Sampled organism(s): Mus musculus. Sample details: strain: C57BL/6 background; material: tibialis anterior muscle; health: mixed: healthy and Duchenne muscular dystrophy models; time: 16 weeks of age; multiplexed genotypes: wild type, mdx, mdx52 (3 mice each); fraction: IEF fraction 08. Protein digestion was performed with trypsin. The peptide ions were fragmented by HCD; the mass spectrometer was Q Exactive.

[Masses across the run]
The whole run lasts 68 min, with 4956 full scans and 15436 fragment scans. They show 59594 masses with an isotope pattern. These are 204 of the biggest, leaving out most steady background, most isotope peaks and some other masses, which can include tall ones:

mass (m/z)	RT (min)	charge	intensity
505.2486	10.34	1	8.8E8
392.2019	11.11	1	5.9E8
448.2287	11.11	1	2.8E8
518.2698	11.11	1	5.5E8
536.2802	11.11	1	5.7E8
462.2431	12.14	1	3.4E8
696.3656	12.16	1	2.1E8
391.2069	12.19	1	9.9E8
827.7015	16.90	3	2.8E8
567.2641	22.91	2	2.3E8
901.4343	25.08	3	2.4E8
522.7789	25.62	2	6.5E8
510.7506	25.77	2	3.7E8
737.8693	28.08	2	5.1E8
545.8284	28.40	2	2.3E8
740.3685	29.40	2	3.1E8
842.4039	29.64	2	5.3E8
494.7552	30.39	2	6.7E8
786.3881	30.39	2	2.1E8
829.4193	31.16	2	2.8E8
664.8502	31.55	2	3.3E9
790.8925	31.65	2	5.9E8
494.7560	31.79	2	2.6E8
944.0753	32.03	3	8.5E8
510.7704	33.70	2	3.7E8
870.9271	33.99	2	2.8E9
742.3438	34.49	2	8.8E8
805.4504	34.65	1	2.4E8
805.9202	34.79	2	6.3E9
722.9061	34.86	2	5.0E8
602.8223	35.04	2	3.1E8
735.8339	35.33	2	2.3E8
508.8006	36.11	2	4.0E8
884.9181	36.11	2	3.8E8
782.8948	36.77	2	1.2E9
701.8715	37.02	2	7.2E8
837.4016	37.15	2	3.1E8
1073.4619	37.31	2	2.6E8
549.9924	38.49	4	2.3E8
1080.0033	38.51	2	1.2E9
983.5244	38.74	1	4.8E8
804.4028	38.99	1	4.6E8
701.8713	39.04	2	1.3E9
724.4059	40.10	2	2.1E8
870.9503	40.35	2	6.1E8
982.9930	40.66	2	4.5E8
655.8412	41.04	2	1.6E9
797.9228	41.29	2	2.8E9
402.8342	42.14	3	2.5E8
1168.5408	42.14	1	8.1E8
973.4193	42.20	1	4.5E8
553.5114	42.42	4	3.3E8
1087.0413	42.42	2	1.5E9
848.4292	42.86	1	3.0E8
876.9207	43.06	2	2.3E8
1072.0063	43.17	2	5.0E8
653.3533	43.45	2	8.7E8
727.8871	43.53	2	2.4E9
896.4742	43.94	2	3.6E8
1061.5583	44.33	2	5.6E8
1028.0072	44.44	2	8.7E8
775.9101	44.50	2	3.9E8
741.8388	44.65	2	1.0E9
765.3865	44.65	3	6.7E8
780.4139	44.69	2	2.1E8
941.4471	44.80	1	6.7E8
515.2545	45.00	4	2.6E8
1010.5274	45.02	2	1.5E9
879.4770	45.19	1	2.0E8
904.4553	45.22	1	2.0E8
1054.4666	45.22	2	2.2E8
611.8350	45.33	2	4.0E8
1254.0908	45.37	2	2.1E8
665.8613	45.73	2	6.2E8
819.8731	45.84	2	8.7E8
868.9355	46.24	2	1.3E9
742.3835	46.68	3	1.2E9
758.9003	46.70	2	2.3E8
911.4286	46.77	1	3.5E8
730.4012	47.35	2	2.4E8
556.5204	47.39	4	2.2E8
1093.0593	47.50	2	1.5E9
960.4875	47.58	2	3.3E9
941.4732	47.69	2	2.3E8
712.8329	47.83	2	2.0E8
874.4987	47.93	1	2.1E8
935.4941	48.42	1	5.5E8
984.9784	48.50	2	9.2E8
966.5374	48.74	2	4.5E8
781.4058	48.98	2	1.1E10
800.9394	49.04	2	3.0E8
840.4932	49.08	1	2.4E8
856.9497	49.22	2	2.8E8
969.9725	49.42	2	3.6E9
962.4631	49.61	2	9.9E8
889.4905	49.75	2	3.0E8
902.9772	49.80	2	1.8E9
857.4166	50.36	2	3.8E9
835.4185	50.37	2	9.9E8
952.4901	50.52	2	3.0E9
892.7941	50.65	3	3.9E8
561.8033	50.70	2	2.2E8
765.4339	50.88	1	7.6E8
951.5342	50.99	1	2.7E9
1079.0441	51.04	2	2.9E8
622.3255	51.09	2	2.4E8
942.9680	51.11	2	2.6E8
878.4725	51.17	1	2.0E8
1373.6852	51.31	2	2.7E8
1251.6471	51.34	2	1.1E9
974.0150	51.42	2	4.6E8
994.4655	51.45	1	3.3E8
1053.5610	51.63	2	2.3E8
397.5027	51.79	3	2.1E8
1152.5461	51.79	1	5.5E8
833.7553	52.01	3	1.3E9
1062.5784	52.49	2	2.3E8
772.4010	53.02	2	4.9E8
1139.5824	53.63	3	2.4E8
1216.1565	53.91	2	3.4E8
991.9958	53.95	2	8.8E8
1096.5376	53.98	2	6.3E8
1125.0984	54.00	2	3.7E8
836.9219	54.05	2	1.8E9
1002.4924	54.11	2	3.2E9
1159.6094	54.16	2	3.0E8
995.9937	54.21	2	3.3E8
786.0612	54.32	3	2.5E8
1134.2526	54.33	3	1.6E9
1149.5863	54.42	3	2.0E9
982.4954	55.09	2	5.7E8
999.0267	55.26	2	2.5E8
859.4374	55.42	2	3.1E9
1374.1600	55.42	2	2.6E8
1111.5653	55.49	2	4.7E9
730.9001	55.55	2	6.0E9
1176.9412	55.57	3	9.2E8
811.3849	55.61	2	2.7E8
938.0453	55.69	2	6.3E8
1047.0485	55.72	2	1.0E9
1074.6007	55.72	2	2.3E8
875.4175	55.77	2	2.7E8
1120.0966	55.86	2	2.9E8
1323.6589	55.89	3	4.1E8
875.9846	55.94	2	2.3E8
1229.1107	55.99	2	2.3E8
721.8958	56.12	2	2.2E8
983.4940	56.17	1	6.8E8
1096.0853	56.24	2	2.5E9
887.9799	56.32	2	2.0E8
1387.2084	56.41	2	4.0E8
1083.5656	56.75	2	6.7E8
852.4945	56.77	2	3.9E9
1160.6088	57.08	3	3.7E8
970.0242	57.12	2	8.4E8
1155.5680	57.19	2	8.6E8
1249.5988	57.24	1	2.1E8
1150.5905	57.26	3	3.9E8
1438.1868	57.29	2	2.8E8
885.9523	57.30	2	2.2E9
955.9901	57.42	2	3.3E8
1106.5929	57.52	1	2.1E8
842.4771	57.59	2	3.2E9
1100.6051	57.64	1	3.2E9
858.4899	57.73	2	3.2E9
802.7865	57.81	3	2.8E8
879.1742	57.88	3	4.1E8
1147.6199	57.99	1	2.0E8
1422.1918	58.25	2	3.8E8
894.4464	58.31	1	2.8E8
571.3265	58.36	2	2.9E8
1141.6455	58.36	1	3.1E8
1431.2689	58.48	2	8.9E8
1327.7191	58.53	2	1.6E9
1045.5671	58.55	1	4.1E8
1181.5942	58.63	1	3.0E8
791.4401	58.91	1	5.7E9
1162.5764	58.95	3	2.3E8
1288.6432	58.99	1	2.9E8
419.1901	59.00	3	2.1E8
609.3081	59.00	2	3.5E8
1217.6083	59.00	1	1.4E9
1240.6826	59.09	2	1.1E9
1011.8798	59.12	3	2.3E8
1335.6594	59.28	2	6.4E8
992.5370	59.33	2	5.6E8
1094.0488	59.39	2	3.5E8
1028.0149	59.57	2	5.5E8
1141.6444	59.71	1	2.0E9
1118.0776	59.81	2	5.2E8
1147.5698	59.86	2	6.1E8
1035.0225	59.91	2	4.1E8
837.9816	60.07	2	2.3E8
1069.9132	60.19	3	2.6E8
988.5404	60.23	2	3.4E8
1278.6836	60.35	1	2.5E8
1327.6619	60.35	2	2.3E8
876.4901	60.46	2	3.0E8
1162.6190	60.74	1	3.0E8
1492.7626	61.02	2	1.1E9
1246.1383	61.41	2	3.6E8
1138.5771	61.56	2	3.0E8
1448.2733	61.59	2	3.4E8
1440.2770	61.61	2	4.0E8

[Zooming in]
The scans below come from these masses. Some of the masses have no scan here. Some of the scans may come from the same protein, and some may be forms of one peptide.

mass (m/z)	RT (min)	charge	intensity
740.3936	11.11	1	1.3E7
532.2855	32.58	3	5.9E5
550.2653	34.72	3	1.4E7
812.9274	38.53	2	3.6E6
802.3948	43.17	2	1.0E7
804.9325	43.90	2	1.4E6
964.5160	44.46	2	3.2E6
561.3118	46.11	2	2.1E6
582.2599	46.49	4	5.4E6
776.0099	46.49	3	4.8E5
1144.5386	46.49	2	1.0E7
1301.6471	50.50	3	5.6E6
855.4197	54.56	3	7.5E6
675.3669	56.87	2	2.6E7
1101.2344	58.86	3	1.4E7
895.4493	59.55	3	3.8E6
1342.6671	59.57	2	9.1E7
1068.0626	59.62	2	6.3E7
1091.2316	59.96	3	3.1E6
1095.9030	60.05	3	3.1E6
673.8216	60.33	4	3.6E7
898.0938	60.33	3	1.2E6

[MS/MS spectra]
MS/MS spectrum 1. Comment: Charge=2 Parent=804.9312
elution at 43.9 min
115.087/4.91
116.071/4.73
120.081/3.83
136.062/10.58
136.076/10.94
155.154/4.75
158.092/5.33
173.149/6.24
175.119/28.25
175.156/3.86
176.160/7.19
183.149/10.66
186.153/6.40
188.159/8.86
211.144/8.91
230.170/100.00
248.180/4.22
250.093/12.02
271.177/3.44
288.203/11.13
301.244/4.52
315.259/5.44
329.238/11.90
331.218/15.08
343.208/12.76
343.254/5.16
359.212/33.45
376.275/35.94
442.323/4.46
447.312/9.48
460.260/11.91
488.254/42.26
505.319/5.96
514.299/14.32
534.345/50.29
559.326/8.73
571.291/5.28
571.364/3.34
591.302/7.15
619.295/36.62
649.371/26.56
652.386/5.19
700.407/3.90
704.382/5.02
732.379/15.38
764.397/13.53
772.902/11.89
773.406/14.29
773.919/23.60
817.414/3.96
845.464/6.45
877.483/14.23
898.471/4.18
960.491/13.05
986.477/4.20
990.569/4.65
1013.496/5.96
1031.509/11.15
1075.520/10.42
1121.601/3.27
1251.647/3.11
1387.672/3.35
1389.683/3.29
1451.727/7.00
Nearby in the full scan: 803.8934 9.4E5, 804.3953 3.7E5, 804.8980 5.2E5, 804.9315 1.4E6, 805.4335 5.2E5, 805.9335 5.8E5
Labelled peaks: -
Putative peptide: not identified

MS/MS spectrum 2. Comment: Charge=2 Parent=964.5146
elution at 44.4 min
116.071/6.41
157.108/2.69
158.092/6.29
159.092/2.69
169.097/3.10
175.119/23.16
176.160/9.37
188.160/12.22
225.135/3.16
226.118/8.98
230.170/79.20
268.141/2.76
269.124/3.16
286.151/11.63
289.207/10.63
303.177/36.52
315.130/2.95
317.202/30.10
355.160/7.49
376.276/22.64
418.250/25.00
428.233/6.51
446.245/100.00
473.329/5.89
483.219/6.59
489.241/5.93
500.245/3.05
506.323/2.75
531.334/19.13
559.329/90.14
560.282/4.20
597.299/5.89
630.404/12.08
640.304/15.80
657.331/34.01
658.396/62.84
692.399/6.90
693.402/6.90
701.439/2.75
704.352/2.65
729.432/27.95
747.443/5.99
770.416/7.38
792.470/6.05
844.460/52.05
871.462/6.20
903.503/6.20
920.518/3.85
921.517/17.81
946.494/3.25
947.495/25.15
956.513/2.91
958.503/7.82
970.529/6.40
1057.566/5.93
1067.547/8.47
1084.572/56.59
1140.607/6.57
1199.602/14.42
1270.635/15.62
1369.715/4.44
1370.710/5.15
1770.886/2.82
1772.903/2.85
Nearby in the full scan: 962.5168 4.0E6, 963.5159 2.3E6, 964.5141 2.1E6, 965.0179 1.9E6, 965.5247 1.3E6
Labelled peaks:
175.119,y1 +R
303.177,y2 +Q
489.241,y4 +GE
560.282,y5 +A
657.331,y6 +P
770.416,y7 +L
871.462,y8 +T
970.529,y9 +V
1084.572,y10 +N
1199.602,y11 +N[Deamidated]
1270.635,y12 +A
1369.715,y13 +V
317.202,b1 +[TMT6plex]-S
446.245,b2 +E
559.329,b3 +L
658.396,b4 +V
729.432,b5 +A
844.460,b6 +N[Deamidated]
958.503,b7 +N
1057.566,b8 +V
157.108,y1-H2O
158.092,y1-NH3
286.151,y2-NH3
640.304,y6-NH3
1067.547,y10-NH3
428.233,b2-H2O
1140.607,b9-H2O
289.207,a1
418.250,a2
531.334,a3
630.404,a4
701.439,a5
169.097,int(PA)
226.118,int(PAG)
315.130,int(GEQ)
355.160,int(PAGE)
483.219,int(PAGEQ)
230.170,cleaved tag
1370.710,y13 isotope
Putative peptide: [TMT6plex]-SELVAN[Deamidated]NVTLPAGEQR, very strong, 99%
Protein: Lamina-associated polypeptide 2, isoforms alpha/zeta (Tmpo, Q61033)

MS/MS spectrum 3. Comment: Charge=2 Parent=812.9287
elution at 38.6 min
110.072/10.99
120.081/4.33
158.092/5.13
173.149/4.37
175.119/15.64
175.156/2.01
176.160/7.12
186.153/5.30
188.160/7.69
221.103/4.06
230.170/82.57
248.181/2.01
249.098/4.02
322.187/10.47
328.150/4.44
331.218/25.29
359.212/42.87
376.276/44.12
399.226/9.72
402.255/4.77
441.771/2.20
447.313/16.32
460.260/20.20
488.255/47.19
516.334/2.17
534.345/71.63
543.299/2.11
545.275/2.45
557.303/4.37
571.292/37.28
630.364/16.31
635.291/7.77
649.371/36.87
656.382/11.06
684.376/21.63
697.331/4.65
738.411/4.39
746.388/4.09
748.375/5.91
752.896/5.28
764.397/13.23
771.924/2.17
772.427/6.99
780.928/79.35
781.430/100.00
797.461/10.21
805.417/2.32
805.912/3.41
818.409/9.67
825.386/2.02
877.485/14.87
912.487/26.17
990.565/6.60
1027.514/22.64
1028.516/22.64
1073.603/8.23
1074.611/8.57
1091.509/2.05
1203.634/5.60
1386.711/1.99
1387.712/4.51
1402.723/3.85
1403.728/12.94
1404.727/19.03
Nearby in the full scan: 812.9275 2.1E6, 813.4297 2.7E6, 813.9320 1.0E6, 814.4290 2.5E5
Labelled peaks: -
Putative peptide: not identified

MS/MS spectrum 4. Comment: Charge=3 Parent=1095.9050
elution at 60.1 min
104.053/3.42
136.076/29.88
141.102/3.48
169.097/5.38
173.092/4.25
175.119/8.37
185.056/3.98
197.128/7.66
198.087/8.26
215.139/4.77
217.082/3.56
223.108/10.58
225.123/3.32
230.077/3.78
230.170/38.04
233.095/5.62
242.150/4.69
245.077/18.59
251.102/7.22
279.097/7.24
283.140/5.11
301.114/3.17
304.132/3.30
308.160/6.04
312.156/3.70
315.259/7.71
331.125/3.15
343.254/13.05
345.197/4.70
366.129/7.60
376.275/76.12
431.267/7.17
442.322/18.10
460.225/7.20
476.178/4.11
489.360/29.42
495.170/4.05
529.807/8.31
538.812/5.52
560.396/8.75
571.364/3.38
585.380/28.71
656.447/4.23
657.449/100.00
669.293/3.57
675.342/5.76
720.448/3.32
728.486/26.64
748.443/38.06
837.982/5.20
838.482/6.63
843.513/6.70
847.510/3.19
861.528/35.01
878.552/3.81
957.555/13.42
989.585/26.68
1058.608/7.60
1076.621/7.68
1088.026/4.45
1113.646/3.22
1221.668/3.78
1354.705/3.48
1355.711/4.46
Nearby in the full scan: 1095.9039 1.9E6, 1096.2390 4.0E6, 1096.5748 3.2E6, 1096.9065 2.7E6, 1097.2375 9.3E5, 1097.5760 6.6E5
Labelled peaks:
376.275,y1 +K[TMT6plex]
489.360,y2 +L
560.396,y3 +A
657.449,y4 +P
728.486,y5 +A
843.513,y6 +D
957.555,y7 +N
1113.646,y9 +GV
343.254,b1 +[TMT6plex]-I
442.322,b2 +V
585.380,b3 +E[Methyl]
748.443,b4 +Y
861.528,b5 +L
989.585,b6 +Q
1076.621,b7 +S
1354.705,b9 +YD
1058.608,b7-H2O
1221.668,b8-H2O
315.259,a1
720.448,a4
141.102,int(AP-CO)
169.097,int(AP)
173.092,int(TA)
197.128,int(IT-H2O)
215.139,int(IT)
217.082,int(DE-CO)
223.108,int(SY-CO)
230.077,int(ND)
233.095,int(MT)
242.150,int(LQ)
245.077,int(DE)
251.102,int(SY)
279.097,int(YD)
301.114,int(NDA)
304.132,int(TAM)
331.125,int(TGDG)
366.129,int(SYD)
495.170,int(SYDE)
104.053,imm M
136.076,imm Y
230.170,cleaved tag
1355.711,b9 isotope
Putative peptide: [TMT6plex]-IVE[Methyl]YLQSYDEITAMTGDGVNDAPALK[TMT6plex], strong, 90%
Protein: Sarcoplasmic/endoplasmic reticulum calcium ATPase 1 (Atp2a1, Q8R429)

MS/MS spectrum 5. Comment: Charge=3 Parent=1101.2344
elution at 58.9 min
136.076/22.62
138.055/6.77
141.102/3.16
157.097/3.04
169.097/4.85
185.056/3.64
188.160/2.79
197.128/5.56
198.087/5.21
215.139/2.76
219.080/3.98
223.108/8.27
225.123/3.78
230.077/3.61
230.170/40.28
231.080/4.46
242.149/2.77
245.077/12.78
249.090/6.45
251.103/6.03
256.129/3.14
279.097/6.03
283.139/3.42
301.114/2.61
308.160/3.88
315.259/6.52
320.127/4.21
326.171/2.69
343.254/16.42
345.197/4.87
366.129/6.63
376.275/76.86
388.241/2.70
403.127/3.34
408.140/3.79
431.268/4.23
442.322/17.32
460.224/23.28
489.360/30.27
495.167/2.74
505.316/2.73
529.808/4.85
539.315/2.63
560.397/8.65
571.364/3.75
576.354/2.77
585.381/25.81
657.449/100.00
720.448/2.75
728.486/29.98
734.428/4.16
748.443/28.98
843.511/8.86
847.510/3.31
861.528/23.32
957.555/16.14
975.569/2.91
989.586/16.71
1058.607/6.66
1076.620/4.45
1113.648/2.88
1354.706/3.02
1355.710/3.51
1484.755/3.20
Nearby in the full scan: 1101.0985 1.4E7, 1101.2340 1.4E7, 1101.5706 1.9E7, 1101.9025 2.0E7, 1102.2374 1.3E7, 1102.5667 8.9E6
Relative to scan 4, the neutral mass is about 15.99 Da heavier. Shared peaks include that scan's y1, y2, y3, y4, y5, y6, y7 and y9.
Labelled peaks:
376.275,y1 +K[TMT6plex]
489.360,y2 +L
560.397,y3 +A
657.449,y4 +P
728.486,y5 +A
843.511,y6 +D
957.555,y7 +N
1113.648,y9 +GV
343.254,b1 +[TMT6plex]-I
442.322,b2 +V
585.381,b3 +E[Methyl]
748.443,b4 +Y
861.528,b5 +L
989.586,b6 +Q
1076.620,b7 +S
1354.706,b9 +YD
1058.607,b7-H2O
315.259,a1
720.448,a4
141.102,int(AP-CO)
157.097,int(GV)
169.097,int(AP)
197.128,int(IT-H2O)
215.139,int(IT)
219.080,int(AM[Oxidation])
223.108,int(SY-CO)
230.077,int(ND)
231.080,int(M[Oxidation]T-H2O)
242.149,int(LQ)
245.077,int(DE)
249.090,int(M[Oxidation]T)
251.103,int(SY)
279.097,int(YD)
301.114,int(NDA)
320.127,int(TAM[Oxidation])
366.129,int(SYD)
408.140,int(YDE)
136.076,imm Y
230.170,cleaved tag
1355.710,b9 isotope
Putative peptide: [TMT6plex]-IVE[Methyl]YLQSYDEITAM[Oxidation]TGDGVNDAPALK[TMT6plex], strong, 90%
Protein: Sarcoplasmic/endoplasmic reticulum calcium ATPase 1 (Atp2a1, Q8R429)

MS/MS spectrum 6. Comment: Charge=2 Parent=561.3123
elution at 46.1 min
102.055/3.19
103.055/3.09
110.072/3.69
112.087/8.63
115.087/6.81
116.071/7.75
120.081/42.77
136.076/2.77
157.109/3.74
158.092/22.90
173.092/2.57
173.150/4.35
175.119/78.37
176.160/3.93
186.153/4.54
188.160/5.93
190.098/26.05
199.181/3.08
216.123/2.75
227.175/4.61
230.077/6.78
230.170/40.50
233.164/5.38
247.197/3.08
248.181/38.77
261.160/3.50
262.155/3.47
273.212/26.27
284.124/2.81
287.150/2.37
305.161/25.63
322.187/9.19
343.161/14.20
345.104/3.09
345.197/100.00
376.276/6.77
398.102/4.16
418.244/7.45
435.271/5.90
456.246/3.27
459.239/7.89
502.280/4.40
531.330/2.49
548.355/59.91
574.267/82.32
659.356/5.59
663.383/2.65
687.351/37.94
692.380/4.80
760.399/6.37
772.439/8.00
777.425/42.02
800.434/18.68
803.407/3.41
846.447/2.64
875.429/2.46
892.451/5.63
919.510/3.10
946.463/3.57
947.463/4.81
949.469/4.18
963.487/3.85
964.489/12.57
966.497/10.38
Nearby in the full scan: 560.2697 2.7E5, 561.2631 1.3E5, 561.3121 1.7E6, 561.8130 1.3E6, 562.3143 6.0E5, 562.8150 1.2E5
Labelled peaks:
175.119,y1 +R
322.187,y2 +F
435.271,y3 +L
548.355,y4 +L
663.383,y5 +D
777.425,y6 +N
345.197,b1 +[TMT6plex]-N[Deamidated]
459.239,b2 +N
574.267,b3 +D
687.351,b4 +L
800.434,b5 +L
157.109,y1-H2O
158.092,y1-NH3
305.161,y2-NH3
418.244,y3-NH3
531.330,y4-NH3
760.399,y6-NH3
659.356,a4
772.439,a5
199.181,int(LL-CO)
227.175,int(LL)
230.077,int(ND)
233.164,int(LF-CO)
261.160,int(LF)
343.161,int(NDL)
456.246,int(NDLL)
112.087,imm R-NH3
120.081,imm F
230.170,cleaved tag
Putative peptide: [TMT6plex]-N[Deamidated]NDLLFR, very strong, 99%
Protein: Unconventional myosin-Ic (Myo1c, Q9WTI7) (or a close relative)

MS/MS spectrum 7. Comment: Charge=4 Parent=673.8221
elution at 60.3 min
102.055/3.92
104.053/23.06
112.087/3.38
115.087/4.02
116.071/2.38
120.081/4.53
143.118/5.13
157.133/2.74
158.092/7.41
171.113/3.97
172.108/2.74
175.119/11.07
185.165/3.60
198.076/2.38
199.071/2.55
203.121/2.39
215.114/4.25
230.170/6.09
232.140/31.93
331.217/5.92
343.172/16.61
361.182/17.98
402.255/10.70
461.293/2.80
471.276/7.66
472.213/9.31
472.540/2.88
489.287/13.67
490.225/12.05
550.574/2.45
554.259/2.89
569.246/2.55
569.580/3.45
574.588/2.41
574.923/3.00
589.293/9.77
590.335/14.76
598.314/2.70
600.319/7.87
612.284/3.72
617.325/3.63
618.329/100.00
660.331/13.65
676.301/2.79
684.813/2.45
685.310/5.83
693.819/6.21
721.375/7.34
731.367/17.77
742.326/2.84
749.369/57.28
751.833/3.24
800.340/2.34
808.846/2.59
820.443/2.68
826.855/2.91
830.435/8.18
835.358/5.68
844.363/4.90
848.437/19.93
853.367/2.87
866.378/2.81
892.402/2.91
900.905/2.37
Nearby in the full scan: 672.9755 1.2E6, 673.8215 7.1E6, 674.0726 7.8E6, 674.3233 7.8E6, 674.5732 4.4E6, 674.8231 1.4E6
Labelled peaks:
175.119,y1 +R
232.140,y2 +G
361.182,y3 +E
490.225,y4 +E
589.293,y5 +V
660.331,y6 +A
731.367,y7 +A
830.435,y8 +V
866.378,y16 2+
331.217,b1 +[TMT6plex]-T
402.255,b2 +A
489.287,b3 +S
618.329,b4 +E
749.369,b5 +M
848.437,b6 +V
158.092,y1-NH3
215.114,y2-NH3
343.172,y3-H2O
472.213,y4-H2O
471.276,b3-H2O
600.319,b4-H2O
461.293,a3
590.335,a4
721.375,a5
820.443,a6
143.118,int(VA-CO)
171.113,int(VA)
102.055,imm E
104.053,imm M
112.087,imm R-NH3
120.081,imm F
230.170,cleaved tag
Putative peptide: [TMT6plex]-TASEMVLADDNFSTIVAAVEEGR plus a calcium ion in place of two protons (+37.947 Da), site not determined, strong, 90%
Protein: Sarcoplasmic/endoplasmic reticulum calcium ATPase 1 (Atp2a1, Q8R429) (or a close relative)

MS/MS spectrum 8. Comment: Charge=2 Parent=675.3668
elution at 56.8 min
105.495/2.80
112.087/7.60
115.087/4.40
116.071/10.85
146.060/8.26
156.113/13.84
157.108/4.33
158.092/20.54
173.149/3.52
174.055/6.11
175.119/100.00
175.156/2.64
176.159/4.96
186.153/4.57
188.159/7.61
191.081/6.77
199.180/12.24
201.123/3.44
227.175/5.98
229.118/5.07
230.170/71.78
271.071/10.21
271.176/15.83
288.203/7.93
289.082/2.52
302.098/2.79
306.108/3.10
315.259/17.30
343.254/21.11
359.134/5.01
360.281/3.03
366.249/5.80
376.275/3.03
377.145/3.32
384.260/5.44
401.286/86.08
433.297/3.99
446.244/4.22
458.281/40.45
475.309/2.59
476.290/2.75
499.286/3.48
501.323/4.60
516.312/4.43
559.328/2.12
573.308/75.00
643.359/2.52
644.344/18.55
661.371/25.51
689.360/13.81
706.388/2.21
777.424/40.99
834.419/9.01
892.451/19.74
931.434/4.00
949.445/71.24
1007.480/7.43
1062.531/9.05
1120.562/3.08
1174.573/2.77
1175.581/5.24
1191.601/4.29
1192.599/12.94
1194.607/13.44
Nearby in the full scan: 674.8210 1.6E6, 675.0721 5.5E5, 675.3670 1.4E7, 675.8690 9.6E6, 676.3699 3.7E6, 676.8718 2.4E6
Labelled peaks:
175.119,y1 +R
288.203,y2 +L
401.286,y3 +L
516.312,y4 +D
706.388,y5 +W[Trp->Kynurenin]
777.424,y6 +A
892.451,y7 +D
1007.480,y8 +D
343.254,b1 +[TMT6plex]-L
458.281,b2 +D
573.308,b3 +D
644.344,b4 +A
834.419,b5 +W[Trp->Kynurenin]
949.445,b6 +D
1062.531,b7 +L
157.108,y1-H2O
158.092,y1-NH3
271.176,y2-NH3
384.260,y3-NH3
499.286,y4-NH3
689.360,y5-NH3
931.434,b6-H2O
315.259,a1
199.180,int(LL-CO)
201.123,int(DL-CO)
227.175,int(LL)
229.118,int(DL)
302.098,int(DDA)
306.108,int(W[Trp->Kynurenin]D)
377.145,int(DAW[Trp->Kynurenin])
112.087,imm R-NH3
230.170,cleaved tag
Putative peptide: [TMT6plex]-LDDAW[Trp->Kynurenin]DLLR, strong, 90%
Protein: Laminin subunit alpha-2 (Lama2, Q60675)

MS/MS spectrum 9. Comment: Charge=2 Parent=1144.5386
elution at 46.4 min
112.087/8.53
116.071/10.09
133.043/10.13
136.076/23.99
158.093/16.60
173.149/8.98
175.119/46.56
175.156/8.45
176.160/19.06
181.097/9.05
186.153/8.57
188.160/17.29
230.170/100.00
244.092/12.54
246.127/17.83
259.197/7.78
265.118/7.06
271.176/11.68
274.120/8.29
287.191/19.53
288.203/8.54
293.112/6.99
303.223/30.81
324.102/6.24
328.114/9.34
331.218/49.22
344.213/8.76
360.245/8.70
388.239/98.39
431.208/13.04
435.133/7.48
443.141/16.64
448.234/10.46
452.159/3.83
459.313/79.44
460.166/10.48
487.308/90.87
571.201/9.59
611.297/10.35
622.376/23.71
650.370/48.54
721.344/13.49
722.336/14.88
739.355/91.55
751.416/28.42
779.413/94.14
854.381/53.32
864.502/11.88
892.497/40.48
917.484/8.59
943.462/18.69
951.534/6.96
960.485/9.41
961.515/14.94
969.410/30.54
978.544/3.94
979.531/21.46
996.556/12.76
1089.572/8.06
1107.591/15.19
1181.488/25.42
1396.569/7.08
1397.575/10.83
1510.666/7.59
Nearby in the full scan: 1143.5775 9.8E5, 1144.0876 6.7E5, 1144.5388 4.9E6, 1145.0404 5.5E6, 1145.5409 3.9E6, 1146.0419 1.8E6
Labelled peaks:
175.119,y1 +R
288.203,y2 +L
448.234,y3 +C[Carbamidomethyl]
611.297,y4 +Y
739.355,y5 +Q
854.381,y6 +D
969.410,y7 +D
1181.488,y9 +PD
1396.569,y11 +SQ
331.218,b1 +[TMT6plex]-T
388.239,b2 +G
487.308,b3 +V
650.370,b4 +Y
779.413,b5 +E
892.497,b6 +L
979.531,b7 +S
1107.591,b8 +Q
158.093,y1-NH3
271.176,y2-NH3
431.208,y3-NH3
961.515,b7-H2O
1089.572,b8-H2O
303.223,a1
360.245,a2
459.313,a3
622.376,a4
751.416,a5
864.502,a6
951.534,a7
244.092,int(DQ)
246.127,int(C[Carbamidomethyl]L-CO)
265.118,int(YE-CO)
274.120,int(C[Carbamidomethyl]L)
293.112,int(YE)
324.102,int(YC[Carbamidomethyl])
328.114,int(PDD)
443.141,int(PDDD)
452.159,int(QYC[Carbamidomethyl])
571.201,int(PDDDQ)
112.087,imm R-NH3
133.043,imm C(cam)
136.076,imm Y
230.170,cleaved tag
1397.575,y11 isotope
Putative peptide: [TMT6plex]-TGVYELSQPDDDQYC[Carbamidomethyl]LR, very strong, 99%
Protein: Striated muscle-specific serine/threonine-protein kinase (Speg, Q62407)

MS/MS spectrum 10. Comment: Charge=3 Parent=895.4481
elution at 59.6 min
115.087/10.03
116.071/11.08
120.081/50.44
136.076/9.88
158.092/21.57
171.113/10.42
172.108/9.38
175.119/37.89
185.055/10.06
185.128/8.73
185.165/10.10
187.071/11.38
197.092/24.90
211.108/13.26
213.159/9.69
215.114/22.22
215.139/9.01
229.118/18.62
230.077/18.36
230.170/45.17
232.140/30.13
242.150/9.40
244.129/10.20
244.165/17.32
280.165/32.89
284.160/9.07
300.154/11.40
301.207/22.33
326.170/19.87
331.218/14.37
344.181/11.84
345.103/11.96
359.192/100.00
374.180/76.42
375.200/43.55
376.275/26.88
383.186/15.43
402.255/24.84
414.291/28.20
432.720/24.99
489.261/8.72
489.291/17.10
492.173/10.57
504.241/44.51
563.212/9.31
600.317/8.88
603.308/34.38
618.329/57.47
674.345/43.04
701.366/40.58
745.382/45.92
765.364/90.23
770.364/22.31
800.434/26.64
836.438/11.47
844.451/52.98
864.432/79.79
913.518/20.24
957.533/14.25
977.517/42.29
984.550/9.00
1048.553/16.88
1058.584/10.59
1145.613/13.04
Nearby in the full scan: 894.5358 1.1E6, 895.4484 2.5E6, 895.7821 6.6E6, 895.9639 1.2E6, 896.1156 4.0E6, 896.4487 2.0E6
Compared with scan 7, the neutral mass is about 7.94 Da lighter. Recurring here: that scan's b1, b2, b3, b4, y1 and y2.
Labelled peaks:
175.119,y1 +R
232.140,y2 +G
375.200,y3 +E[Methyl]
504.241,y4 +E
603.308,y5 +V
674.345,y6 +A
745.382,y7 +A
844.451,y8 +V
957.533,y9 +I
1058.584,y10 +T
1145.613,y11 +S
331.218,b1 +[TMT6plex]-T
402.255,b2 +A
489.291,b3 +S
618.329,b4 +E
765.364,b5 +M[Oxidation]
864.432,b6 +V
977.517,b7 +L
1048.553,b8 +A
158.092,y1-NH3
215.114,y2-NH3
600.317,b4-H2O
701.366,b5-CH4SO
800.434,b6-CH4SO
913.518,b7-CH4SO
984.550,b8-CH4SO
836.438,a6
171.113,int(VA)
185.128,int(LA)
185.165,int(VL-CO)
187.071,int(AD)
211.108,int(VE-H2O)
213.159,int(VL)
215.139,int(TI)
229.118,int(VE)
230.077,int(DN)
242.150,int(VAA)
300.154,int(LAD)
345.103,int(DDN)
492.173,int(DDNF)
120.081,imm F
230.170,cleaved tag
Putative peptide: [TMT6plex]-TASEM[Oxidation]VLADDNFSTIVAAVEE[Methyl]GR, strong, 85%
Protein: Sarcoplasmic/endoplasmic reticulum calcium ATPase 1 (Atp2a1, Q8R429) (or a close relative)

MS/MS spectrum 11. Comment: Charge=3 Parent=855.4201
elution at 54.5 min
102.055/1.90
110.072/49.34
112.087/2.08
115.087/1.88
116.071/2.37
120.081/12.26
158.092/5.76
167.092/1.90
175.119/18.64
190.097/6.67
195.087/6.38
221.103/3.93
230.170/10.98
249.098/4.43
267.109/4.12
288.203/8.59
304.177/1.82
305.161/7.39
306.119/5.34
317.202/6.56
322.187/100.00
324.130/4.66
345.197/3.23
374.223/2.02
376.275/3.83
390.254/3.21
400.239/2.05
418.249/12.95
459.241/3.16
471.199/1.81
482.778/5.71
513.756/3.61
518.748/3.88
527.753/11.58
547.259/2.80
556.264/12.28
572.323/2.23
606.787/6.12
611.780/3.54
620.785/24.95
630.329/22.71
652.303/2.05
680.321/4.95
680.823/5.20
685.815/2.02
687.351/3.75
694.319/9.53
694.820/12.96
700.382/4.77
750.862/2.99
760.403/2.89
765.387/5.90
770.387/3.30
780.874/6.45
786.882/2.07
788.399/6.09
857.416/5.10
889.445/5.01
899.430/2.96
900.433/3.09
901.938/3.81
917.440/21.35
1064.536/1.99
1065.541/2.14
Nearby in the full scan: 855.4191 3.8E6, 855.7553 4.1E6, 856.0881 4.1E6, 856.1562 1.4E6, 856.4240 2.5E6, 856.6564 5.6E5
Labelled peaks:
175.119,y1 +R
322.187,y2 +F
652.303,y6
765.387,y7 +L
1064.536,y10 +ALD
317.202,b1 +[TMT6plex]-S
418.249,b2 +T
630.329,b4 +PD
687.351,b5 +G
788.399,b6 +T
917.440,b7 +E
527.753,b8 2+ +H
556.264,b9 2+ +G
620.785,b10 2+ +E
694.319,b11 2+ +F
750.862,b12 2+ +L
900.433,b15 2+ +ALD
158.092,y1-NH3
304.177,y2-H2O
305.161,y2-NH3
400.239,b2-H2O
770.387,b6-H2O
899.430,b7-H2O
518.748,b8-H2O 2+
547.259,b9-H2O 2+
611.780,b10-H2O 2+
390.254,a2
760.403,a6
889.445,a7
167.092,int(HG-CO)
195.087,int(HG)
249.098,int(EH-H2O)
267.109,int(EH)
306.119,int(EHG-H2O)
324.130,int(EHG)
471.199,int(HGEF)
102.055,imm E
110.072,imm H
112.087,imm R-NH3
120.081,imm F
230.170,cleaved tag
694.820,b11 2+ isotope
1065.541,y10 isotope
Putative peptide: [TMT6plex]-STPDGTEHGEFLALDLGGTN[Deamidated]FR, very strong, 99%
Protein: Hexokinase-2 (Hk2, O08528)

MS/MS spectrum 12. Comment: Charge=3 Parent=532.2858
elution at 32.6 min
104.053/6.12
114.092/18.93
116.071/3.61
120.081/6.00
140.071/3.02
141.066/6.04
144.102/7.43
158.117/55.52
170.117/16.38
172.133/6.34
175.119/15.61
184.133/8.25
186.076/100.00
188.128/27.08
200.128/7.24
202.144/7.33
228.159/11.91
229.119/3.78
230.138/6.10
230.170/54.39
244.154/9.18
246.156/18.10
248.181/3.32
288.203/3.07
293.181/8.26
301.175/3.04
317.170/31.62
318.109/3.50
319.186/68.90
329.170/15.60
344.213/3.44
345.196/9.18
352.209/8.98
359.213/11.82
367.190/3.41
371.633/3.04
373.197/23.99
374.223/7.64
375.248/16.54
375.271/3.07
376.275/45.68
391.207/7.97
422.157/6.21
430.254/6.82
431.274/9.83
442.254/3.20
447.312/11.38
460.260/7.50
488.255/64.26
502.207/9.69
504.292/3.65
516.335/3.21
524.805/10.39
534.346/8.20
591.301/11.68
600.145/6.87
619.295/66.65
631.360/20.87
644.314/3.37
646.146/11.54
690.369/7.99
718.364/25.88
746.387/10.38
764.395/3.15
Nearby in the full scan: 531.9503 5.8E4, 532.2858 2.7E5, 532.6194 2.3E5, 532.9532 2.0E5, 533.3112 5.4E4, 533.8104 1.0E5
Labelled peaks:
376.275,y1 +K[TMT6plex]
447.312,y2 +A
534.346,y3 +S
764.395,y5 +DD
359.213,b1 +[TMT6plex]-E
488.255,b2 +E
619.295,b3 +M
718.364,b4 +V
516.335,y3-H2O
631.360,y4-H2O
746.387,y5-H2O
460.260,a2
591.301,a3
690.369,a4
104.053,imm M
230.170,cleaved tag
Putative peptide: [TMT6plex]-EEMVLDDSAK[TMT6plex], very strong, 99%
Protein: Sarcoplasmic/endoplasmic reticulum calcium ATPase 1 (Atp2a1, Q8R429)

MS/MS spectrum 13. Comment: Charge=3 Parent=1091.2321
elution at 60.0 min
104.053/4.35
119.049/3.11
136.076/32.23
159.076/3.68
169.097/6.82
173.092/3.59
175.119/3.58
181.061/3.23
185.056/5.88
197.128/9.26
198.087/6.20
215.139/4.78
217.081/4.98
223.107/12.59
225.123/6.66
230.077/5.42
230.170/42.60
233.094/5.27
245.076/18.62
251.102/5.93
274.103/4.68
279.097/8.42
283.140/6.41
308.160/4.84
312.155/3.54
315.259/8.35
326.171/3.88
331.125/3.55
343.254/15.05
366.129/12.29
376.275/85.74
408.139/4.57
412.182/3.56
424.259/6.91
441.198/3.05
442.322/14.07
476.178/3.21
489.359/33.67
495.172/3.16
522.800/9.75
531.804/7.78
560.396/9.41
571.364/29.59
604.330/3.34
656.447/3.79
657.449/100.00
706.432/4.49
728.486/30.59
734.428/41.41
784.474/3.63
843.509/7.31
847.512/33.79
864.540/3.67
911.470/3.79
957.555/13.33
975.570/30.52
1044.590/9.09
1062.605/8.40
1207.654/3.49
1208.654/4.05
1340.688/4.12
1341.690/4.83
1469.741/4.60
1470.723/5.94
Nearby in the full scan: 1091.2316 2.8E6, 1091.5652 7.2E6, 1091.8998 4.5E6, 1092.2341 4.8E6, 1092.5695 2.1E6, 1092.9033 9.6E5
Compared with scan 4, this peptide measures about 14.02 Da lighter. Recurring here: scan 4's b2, y1, y2, y3, y4, y5, y6 and y7. Shifted by that mass: scan 4's b3 to 571.364, b4 to 734.428, b5 to 847.512, b6 to 975.570, b7 to 1062.605.
Labelled peaks:
376.275,y1 +K[TMT6plex]
489.359,y2 +L
560.396,y3 +A
657.449,y4 +P
728.486,y5 +A
843.509,y6 +D
957.555,y7 +N
343.254,b1 +[TMT6plex]-I
442.322,b2 +V
571.364,b3 +E
734.428,b4 +Y
847.512,b5 +L
975.570,b6 +Q
1062.605,b7 +S
1340.688,b9 +YD
1469.741,b10 +E
1044.590,b7-H2O
1207.654,b8-H2O
315.259,a1
706.432,a4
159.076,int(TG)
169.097,int(AP)
173.092,int(TA)
197.128,int(IT-H2O)
215.139,int(IT)
217.081,int(DE-CO)
223.107,int(SY-CO)
230.077,int(ND)
233.094,int(MT)
245.076,int(DE)
251.102,int(SY)
274.103,int(TGD)
279.097,int(YD)
331.125,int(TGDG)
366.129,int(SYD)
408.139,int(YDE)
495.172,int(SYDE)
104.053,imm M
136.076,imm Y
230.170,cleaved tag
1208.654,b8-H2O isotope
1341.690,b9 isotope
Putative peptide: [TMT6plex]-IVEYLQSYDEITAMTGDGVNDAPALK[TMT6plex], very strong, 99%
Protein: Sarcoplasmic/endoplasmic reticulum calcium ATPase 1 (Atp2a1, Q8R429)

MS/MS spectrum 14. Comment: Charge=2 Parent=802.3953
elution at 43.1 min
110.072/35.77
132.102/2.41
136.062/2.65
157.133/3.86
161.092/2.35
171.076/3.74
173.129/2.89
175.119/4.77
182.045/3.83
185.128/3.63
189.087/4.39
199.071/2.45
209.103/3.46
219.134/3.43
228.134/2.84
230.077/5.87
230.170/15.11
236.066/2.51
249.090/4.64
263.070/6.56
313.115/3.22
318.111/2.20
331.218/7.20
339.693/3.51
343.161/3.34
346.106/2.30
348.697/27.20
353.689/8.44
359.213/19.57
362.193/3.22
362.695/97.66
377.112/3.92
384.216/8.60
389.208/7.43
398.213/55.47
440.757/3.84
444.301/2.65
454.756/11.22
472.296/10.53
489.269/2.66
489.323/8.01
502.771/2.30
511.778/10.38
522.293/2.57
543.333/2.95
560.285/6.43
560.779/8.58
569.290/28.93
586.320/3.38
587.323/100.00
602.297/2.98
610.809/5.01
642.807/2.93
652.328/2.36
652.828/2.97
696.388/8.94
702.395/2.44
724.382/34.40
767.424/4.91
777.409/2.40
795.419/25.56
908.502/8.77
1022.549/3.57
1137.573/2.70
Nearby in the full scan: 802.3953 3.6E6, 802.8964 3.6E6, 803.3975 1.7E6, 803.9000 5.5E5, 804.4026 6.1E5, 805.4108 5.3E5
Labelled peaks:
132.102,y1 +I
219.134,y2 +S
359.213,b1 +[TMT6plex]-E
472.296,b2 +L
587.323,b3 +D
724.382,b4 +H
795.419,b5 +A
908.502,b6 +L
454.756,b6 2+
1022.549,b7 +N
511.778,b7 2+
1137.573,b8 +D
569.290,b8 2+
642.807,b9 2+ +M[Oxidation]
777.409,b5-H2O
502.771,b7-H2O 2+
560.285,b8-H2O 2+
560.779,b8-NH3 2+
331.218,a1
444.301,a2
696.388,a4
767.424,a5
157.133,int(AL-CO)
161.092,int(TS-CO)
171.076,int(TS-H2O)
185.128,int(AL)
189.087,int(TS)
209.103,int(HA)
228.134,int(LN)
230.077,int(ND)
249.090,int(M[Oxidation]T)
263.070,int(DM[Oxidation])
343.161,int(LND)
377.112,int(NDM[Oxidation])
110.072,imm H
230.170,cleaved tag
Putative peptide: [TMT6plex]-ELDHALNDM[Oxidation]TSI, very strong, 99%
Protein: Tropomyosin alpha-1 chain (Tpm1, P58771) (or a close relative)

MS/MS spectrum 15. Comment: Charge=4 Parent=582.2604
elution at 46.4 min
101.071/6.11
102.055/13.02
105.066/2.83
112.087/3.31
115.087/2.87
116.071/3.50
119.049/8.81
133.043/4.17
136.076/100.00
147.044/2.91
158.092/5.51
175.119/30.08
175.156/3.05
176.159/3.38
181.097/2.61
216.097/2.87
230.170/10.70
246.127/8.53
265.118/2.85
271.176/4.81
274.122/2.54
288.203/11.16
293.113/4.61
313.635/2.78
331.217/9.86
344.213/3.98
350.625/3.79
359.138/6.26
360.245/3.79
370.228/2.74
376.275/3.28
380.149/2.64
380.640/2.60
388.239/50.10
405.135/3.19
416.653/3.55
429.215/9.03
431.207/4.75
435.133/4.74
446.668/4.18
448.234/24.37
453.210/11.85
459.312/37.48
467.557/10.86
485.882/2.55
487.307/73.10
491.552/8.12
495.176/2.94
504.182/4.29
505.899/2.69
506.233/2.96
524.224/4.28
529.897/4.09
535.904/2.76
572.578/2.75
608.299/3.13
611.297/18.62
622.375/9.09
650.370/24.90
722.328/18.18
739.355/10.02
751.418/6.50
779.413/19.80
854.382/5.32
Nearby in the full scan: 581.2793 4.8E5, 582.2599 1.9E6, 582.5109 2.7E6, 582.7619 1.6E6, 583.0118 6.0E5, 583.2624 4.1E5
Relative to scan 9, the neutral mass is about 37.95 Da heavier. Shared peaks include scan 9's b4, b5, y1, y2, y3, y4, y5 and y6.
Labelled peaks:
175.119,y1 +R
288.203,y2 +L
448.234,y3 +C[Carbamidomethyl]
611.297,y4 +Y
739.355,y5 +Q
854.382,y6 +D
504.182,y7 2+ +D[Cation:Ca]
331.217,b1 +[TMT6plex]-T
388.239,b2 +G
487.307,b3 +V
650.370,b4 +Y
779.413,b5 +E
158.092,y1-NH3
271.176,y2-NH3
431.207,y3-NH3
722.328,y5-NH3
495.176,y7-H2O 2+
370.228,b2-H2O
360.245,a2
459.312,a3
622.375,a4
751.418,a5
216.097,int(SQ)
246.127,int(C[Carbamidomethyl]L-CO)
265.118,int(YE-CO)
274.122,int(C[Carbamidomethyl]L)
293.113,int(YE)
101.071,imm Q
102.055,imm E
112.087,imm R-NH3
133.043,imm C(cam)
136.076,imm Y
230.170,cleaved tag
Putative peptide: [TMT6plex]-TGVYELSQPDDDQYC[Carbamidomethyl]LR, carrying a calcium ion in place of two protons (+37.947 Da) at an undetermined site, strong, 90%
Protein: Striated muscle-specific serine/threonine-protein kinase (Speg, Q62407)

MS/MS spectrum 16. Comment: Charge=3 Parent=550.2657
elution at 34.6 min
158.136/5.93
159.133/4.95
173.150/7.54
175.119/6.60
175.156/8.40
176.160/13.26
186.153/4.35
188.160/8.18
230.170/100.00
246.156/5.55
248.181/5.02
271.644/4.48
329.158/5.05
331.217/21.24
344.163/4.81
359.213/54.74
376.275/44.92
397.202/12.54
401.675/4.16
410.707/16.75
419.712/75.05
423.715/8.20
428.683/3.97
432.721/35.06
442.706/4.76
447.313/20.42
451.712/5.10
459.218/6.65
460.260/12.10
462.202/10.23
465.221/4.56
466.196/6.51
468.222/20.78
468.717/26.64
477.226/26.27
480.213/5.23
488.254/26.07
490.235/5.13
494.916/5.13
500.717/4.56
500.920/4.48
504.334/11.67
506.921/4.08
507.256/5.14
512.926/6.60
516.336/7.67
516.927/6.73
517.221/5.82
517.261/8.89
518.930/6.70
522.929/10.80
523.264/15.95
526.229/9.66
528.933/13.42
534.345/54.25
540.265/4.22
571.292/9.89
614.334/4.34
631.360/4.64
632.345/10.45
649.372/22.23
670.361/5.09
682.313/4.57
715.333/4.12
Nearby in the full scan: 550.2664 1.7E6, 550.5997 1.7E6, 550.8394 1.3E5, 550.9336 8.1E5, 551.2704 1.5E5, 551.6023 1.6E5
Compared with scan 12, the neutral mass is about 53.94 Da heavier. Shared peaks include that scan's b1, b2, y1, y2 and y3.
Labelled peaks:
376.275,y1 +K[TMT6plex]
447.313,y2 +A
534.345,y3 +S
649.372,y4 +D
401.675,y5 2+ +D[Cation:Ca]
359.213,b1 +[TMT6plex]-E
488.254,b2 +E
516.336,y3-H2O
631.360,y4-H2O
632.345,y4-NH3
571.292,b3-CH4SO
670.361,b4-CH4SO
331.217,a1
460.260,a2
528.933,precursor-CH4SO 3+
230.170,cleaved tag
Putative peptide: [TMT6plex]-EEM[Oxidation]VLDDSAK[TMT6plex] with a calcium ion in place of two protons (+37.947 Da) (unlocalised), strong, 90%
Protein: Sarcoplasmic/endoplasmic reticulum calcium ATPase 1 (Atp2a1, Q8R429)

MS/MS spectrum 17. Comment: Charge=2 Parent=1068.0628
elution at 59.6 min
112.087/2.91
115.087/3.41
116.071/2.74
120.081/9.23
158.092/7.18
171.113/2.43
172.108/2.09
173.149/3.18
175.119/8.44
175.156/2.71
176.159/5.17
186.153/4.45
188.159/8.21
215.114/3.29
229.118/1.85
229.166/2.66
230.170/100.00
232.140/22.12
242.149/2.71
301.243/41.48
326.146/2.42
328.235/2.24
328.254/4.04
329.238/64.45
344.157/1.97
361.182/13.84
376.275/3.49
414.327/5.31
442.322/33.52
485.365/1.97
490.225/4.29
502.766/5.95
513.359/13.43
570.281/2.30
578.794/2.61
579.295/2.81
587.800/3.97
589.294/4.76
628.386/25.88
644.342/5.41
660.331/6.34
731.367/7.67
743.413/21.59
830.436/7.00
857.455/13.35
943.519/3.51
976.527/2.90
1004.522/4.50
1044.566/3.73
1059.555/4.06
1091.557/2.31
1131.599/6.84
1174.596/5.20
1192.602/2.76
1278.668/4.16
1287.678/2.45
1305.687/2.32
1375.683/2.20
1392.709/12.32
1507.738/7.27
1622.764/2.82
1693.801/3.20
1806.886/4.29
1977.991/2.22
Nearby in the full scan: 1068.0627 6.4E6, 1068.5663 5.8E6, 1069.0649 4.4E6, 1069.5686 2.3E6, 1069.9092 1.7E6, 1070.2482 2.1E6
Compared with scan 7, the neutral mass is about 557.15 Da lighter. Recurring here: scan 7's y1, y2, y3, y4, y5, y6, y7 and y8.
Labelled peaks:
175.119,y1 +R
232.140,y2 +G
361.182,y3 +E
490.225,y4 +E
589.294,y5 +V
660.331,y6 +A
731.367,y7 +A
830.436,y8 +V
943.519,y9 +I
1044.566,y10 +T
1131.599,y11 +S
1278.668,y12 +F
1392.709,y13 +N
1507.738,y14 +D
1622.764,y15 +D
1693.801,y16 +A
1806.886,y17 +L
329.238,b1 +[TMT6plex]-V
442.322,b2 +L
513.359,b3 +A
628.386,b4 +D
743.413,b5 +D
857.455,b6 +N
1004.522,b7 +F
1091.557,b8 +S
1192.602,b9 +T
1305.687,b10 +I
158.092,y1-NH3
215.114,y2-NH3
344.157,y3-NH3
1375.683,y13-NH3
1174.596,b9-H2O
1287.678,b10-H2O
301.243,a1
414.327,a2
485.365,a3
976.527,a7
1059.555,precursor-NH3 2+
171.113,int(VA)
229.118,int(VE)
242.149,int(VAA)
112.087,imm R-NH3
120.081,imm F
230.170,cleaved tag
Putative peptide: [TMT6plex]-VLADDNFSTIVAAVEEGR, very strong, 99%
Protein: Sarcoplasmic/endoplasmic reticulum calcium ATPase 1 (Atp2a1, Q8R429) (or a close relative)

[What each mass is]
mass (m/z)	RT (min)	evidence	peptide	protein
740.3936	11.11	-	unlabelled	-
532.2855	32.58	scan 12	[TMT6plex]-EEMVLDDSAK[TMT6plex]	Atp2a1
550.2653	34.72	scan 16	[TMT6plex]-EEM[Oxidation]VLDDSAK[TMT6plex] and a calcium ion in place of two protons (+37.947 Da), position not fixed by the fragments	Atp2a1
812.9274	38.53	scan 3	unlabelled	-
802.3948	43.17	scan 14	[TMT6plex]-ELDHALNDM[Oxidation]TSI	Tpm1 (or a close relative)
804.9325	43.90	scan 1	unlabelled	-
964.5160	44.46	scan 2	[TMT6plex]-SELVAN[Deamidated]NVTLPAGEQR	Tmpo
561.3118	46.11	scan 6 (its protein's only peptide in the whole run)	[TMT6plex]-N[Deamidated]NDLLFR	Myo1c (or a close relative) (rests on one peptide)
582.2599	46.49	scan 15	[TMT6plex]-TGVYELSQPDDDQYC[Carbamidomethyl]LR plus a calcium ion in place of two protons (+37.947 Da), site not determined	Speg
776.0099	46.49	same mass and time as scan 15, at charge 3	[TMT6plex]-TGVYELSQPDDDQYC[Carbamidomethyl]LR and a calcium ion in place of two protons (+37.947 Da), position not fixed by the fragments	Speg
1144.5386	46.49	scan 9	[TMT6plex]-TGVYELSQPDDDQYC[Carbamidomethyl]LR	Speg
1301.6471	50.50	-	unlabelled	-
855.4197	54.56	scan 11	[TMT6plex]-STPDGTEHGEFLALDLGGTN[Deamidated]FR	Hk2
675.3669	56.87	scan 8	[TMT6plex]-LDDAW[Trp->Kynurenin]DLLR	Lama2
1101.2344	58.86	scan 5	[TMT6plex]-IVE[Methyl]YLQSYDEITAM[Oxidation]TGDGVNDAPALK[TMT6plex]	Atp2a1
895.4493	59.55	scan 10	[TMT6plex]-TASEM[Oxidation]VLADDNFSTIVAAVEE[Methyl]GR	Atp2a1 (or a close relative)
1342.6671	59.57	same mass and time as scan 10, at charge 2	[TMT6plex]-TASEM[Oxidation]VLADDNFSTIVAAVEE[Methyl]GR	Atp2a1 (or a close relative)
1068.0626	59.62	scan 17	[TMT6plex]-VLADDNFSTIVAAVEEGR	Atp2a1 (or a close relative)
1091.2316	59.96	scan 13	[TMT6plex]-IVEYLQSYDEITAMTGDGVNDAPALK[TMT6plex]	Atp2a1
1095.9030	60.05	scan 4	[TMT6plex]-IVE[Methyl]YLQSYDEITAMTGDGVNDAPALK[TMT6plex]	Atp2a1
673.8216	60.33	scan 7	[TMT6plex]-TASEMVLADDNFSTIVAAVEEGR with a calcium ion in place of two protons (+37.947 Da) (unlocalised)	Atp2a1 (or a close relative)
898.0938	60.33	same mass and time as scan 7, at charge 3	[TMT6plex]-TASEMVLADDNFSTIVAAVEEGR + a calcium ion in place of two protons (+37.947 Da) (site open)	Atp2a1 (or a close relative)

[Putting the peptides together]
- Scans 4, 5, 7, 10, 12, 13, 16 and 17: 4 peptides of Sarcoplasmic/endoplasmic reticulum calcium ATPase 1 (Atp2a1, Q8R429). These scans cover residues 574-583, 687-712 and 729-751 of its 994 residues. 2 of the peptides could also come from a close relative.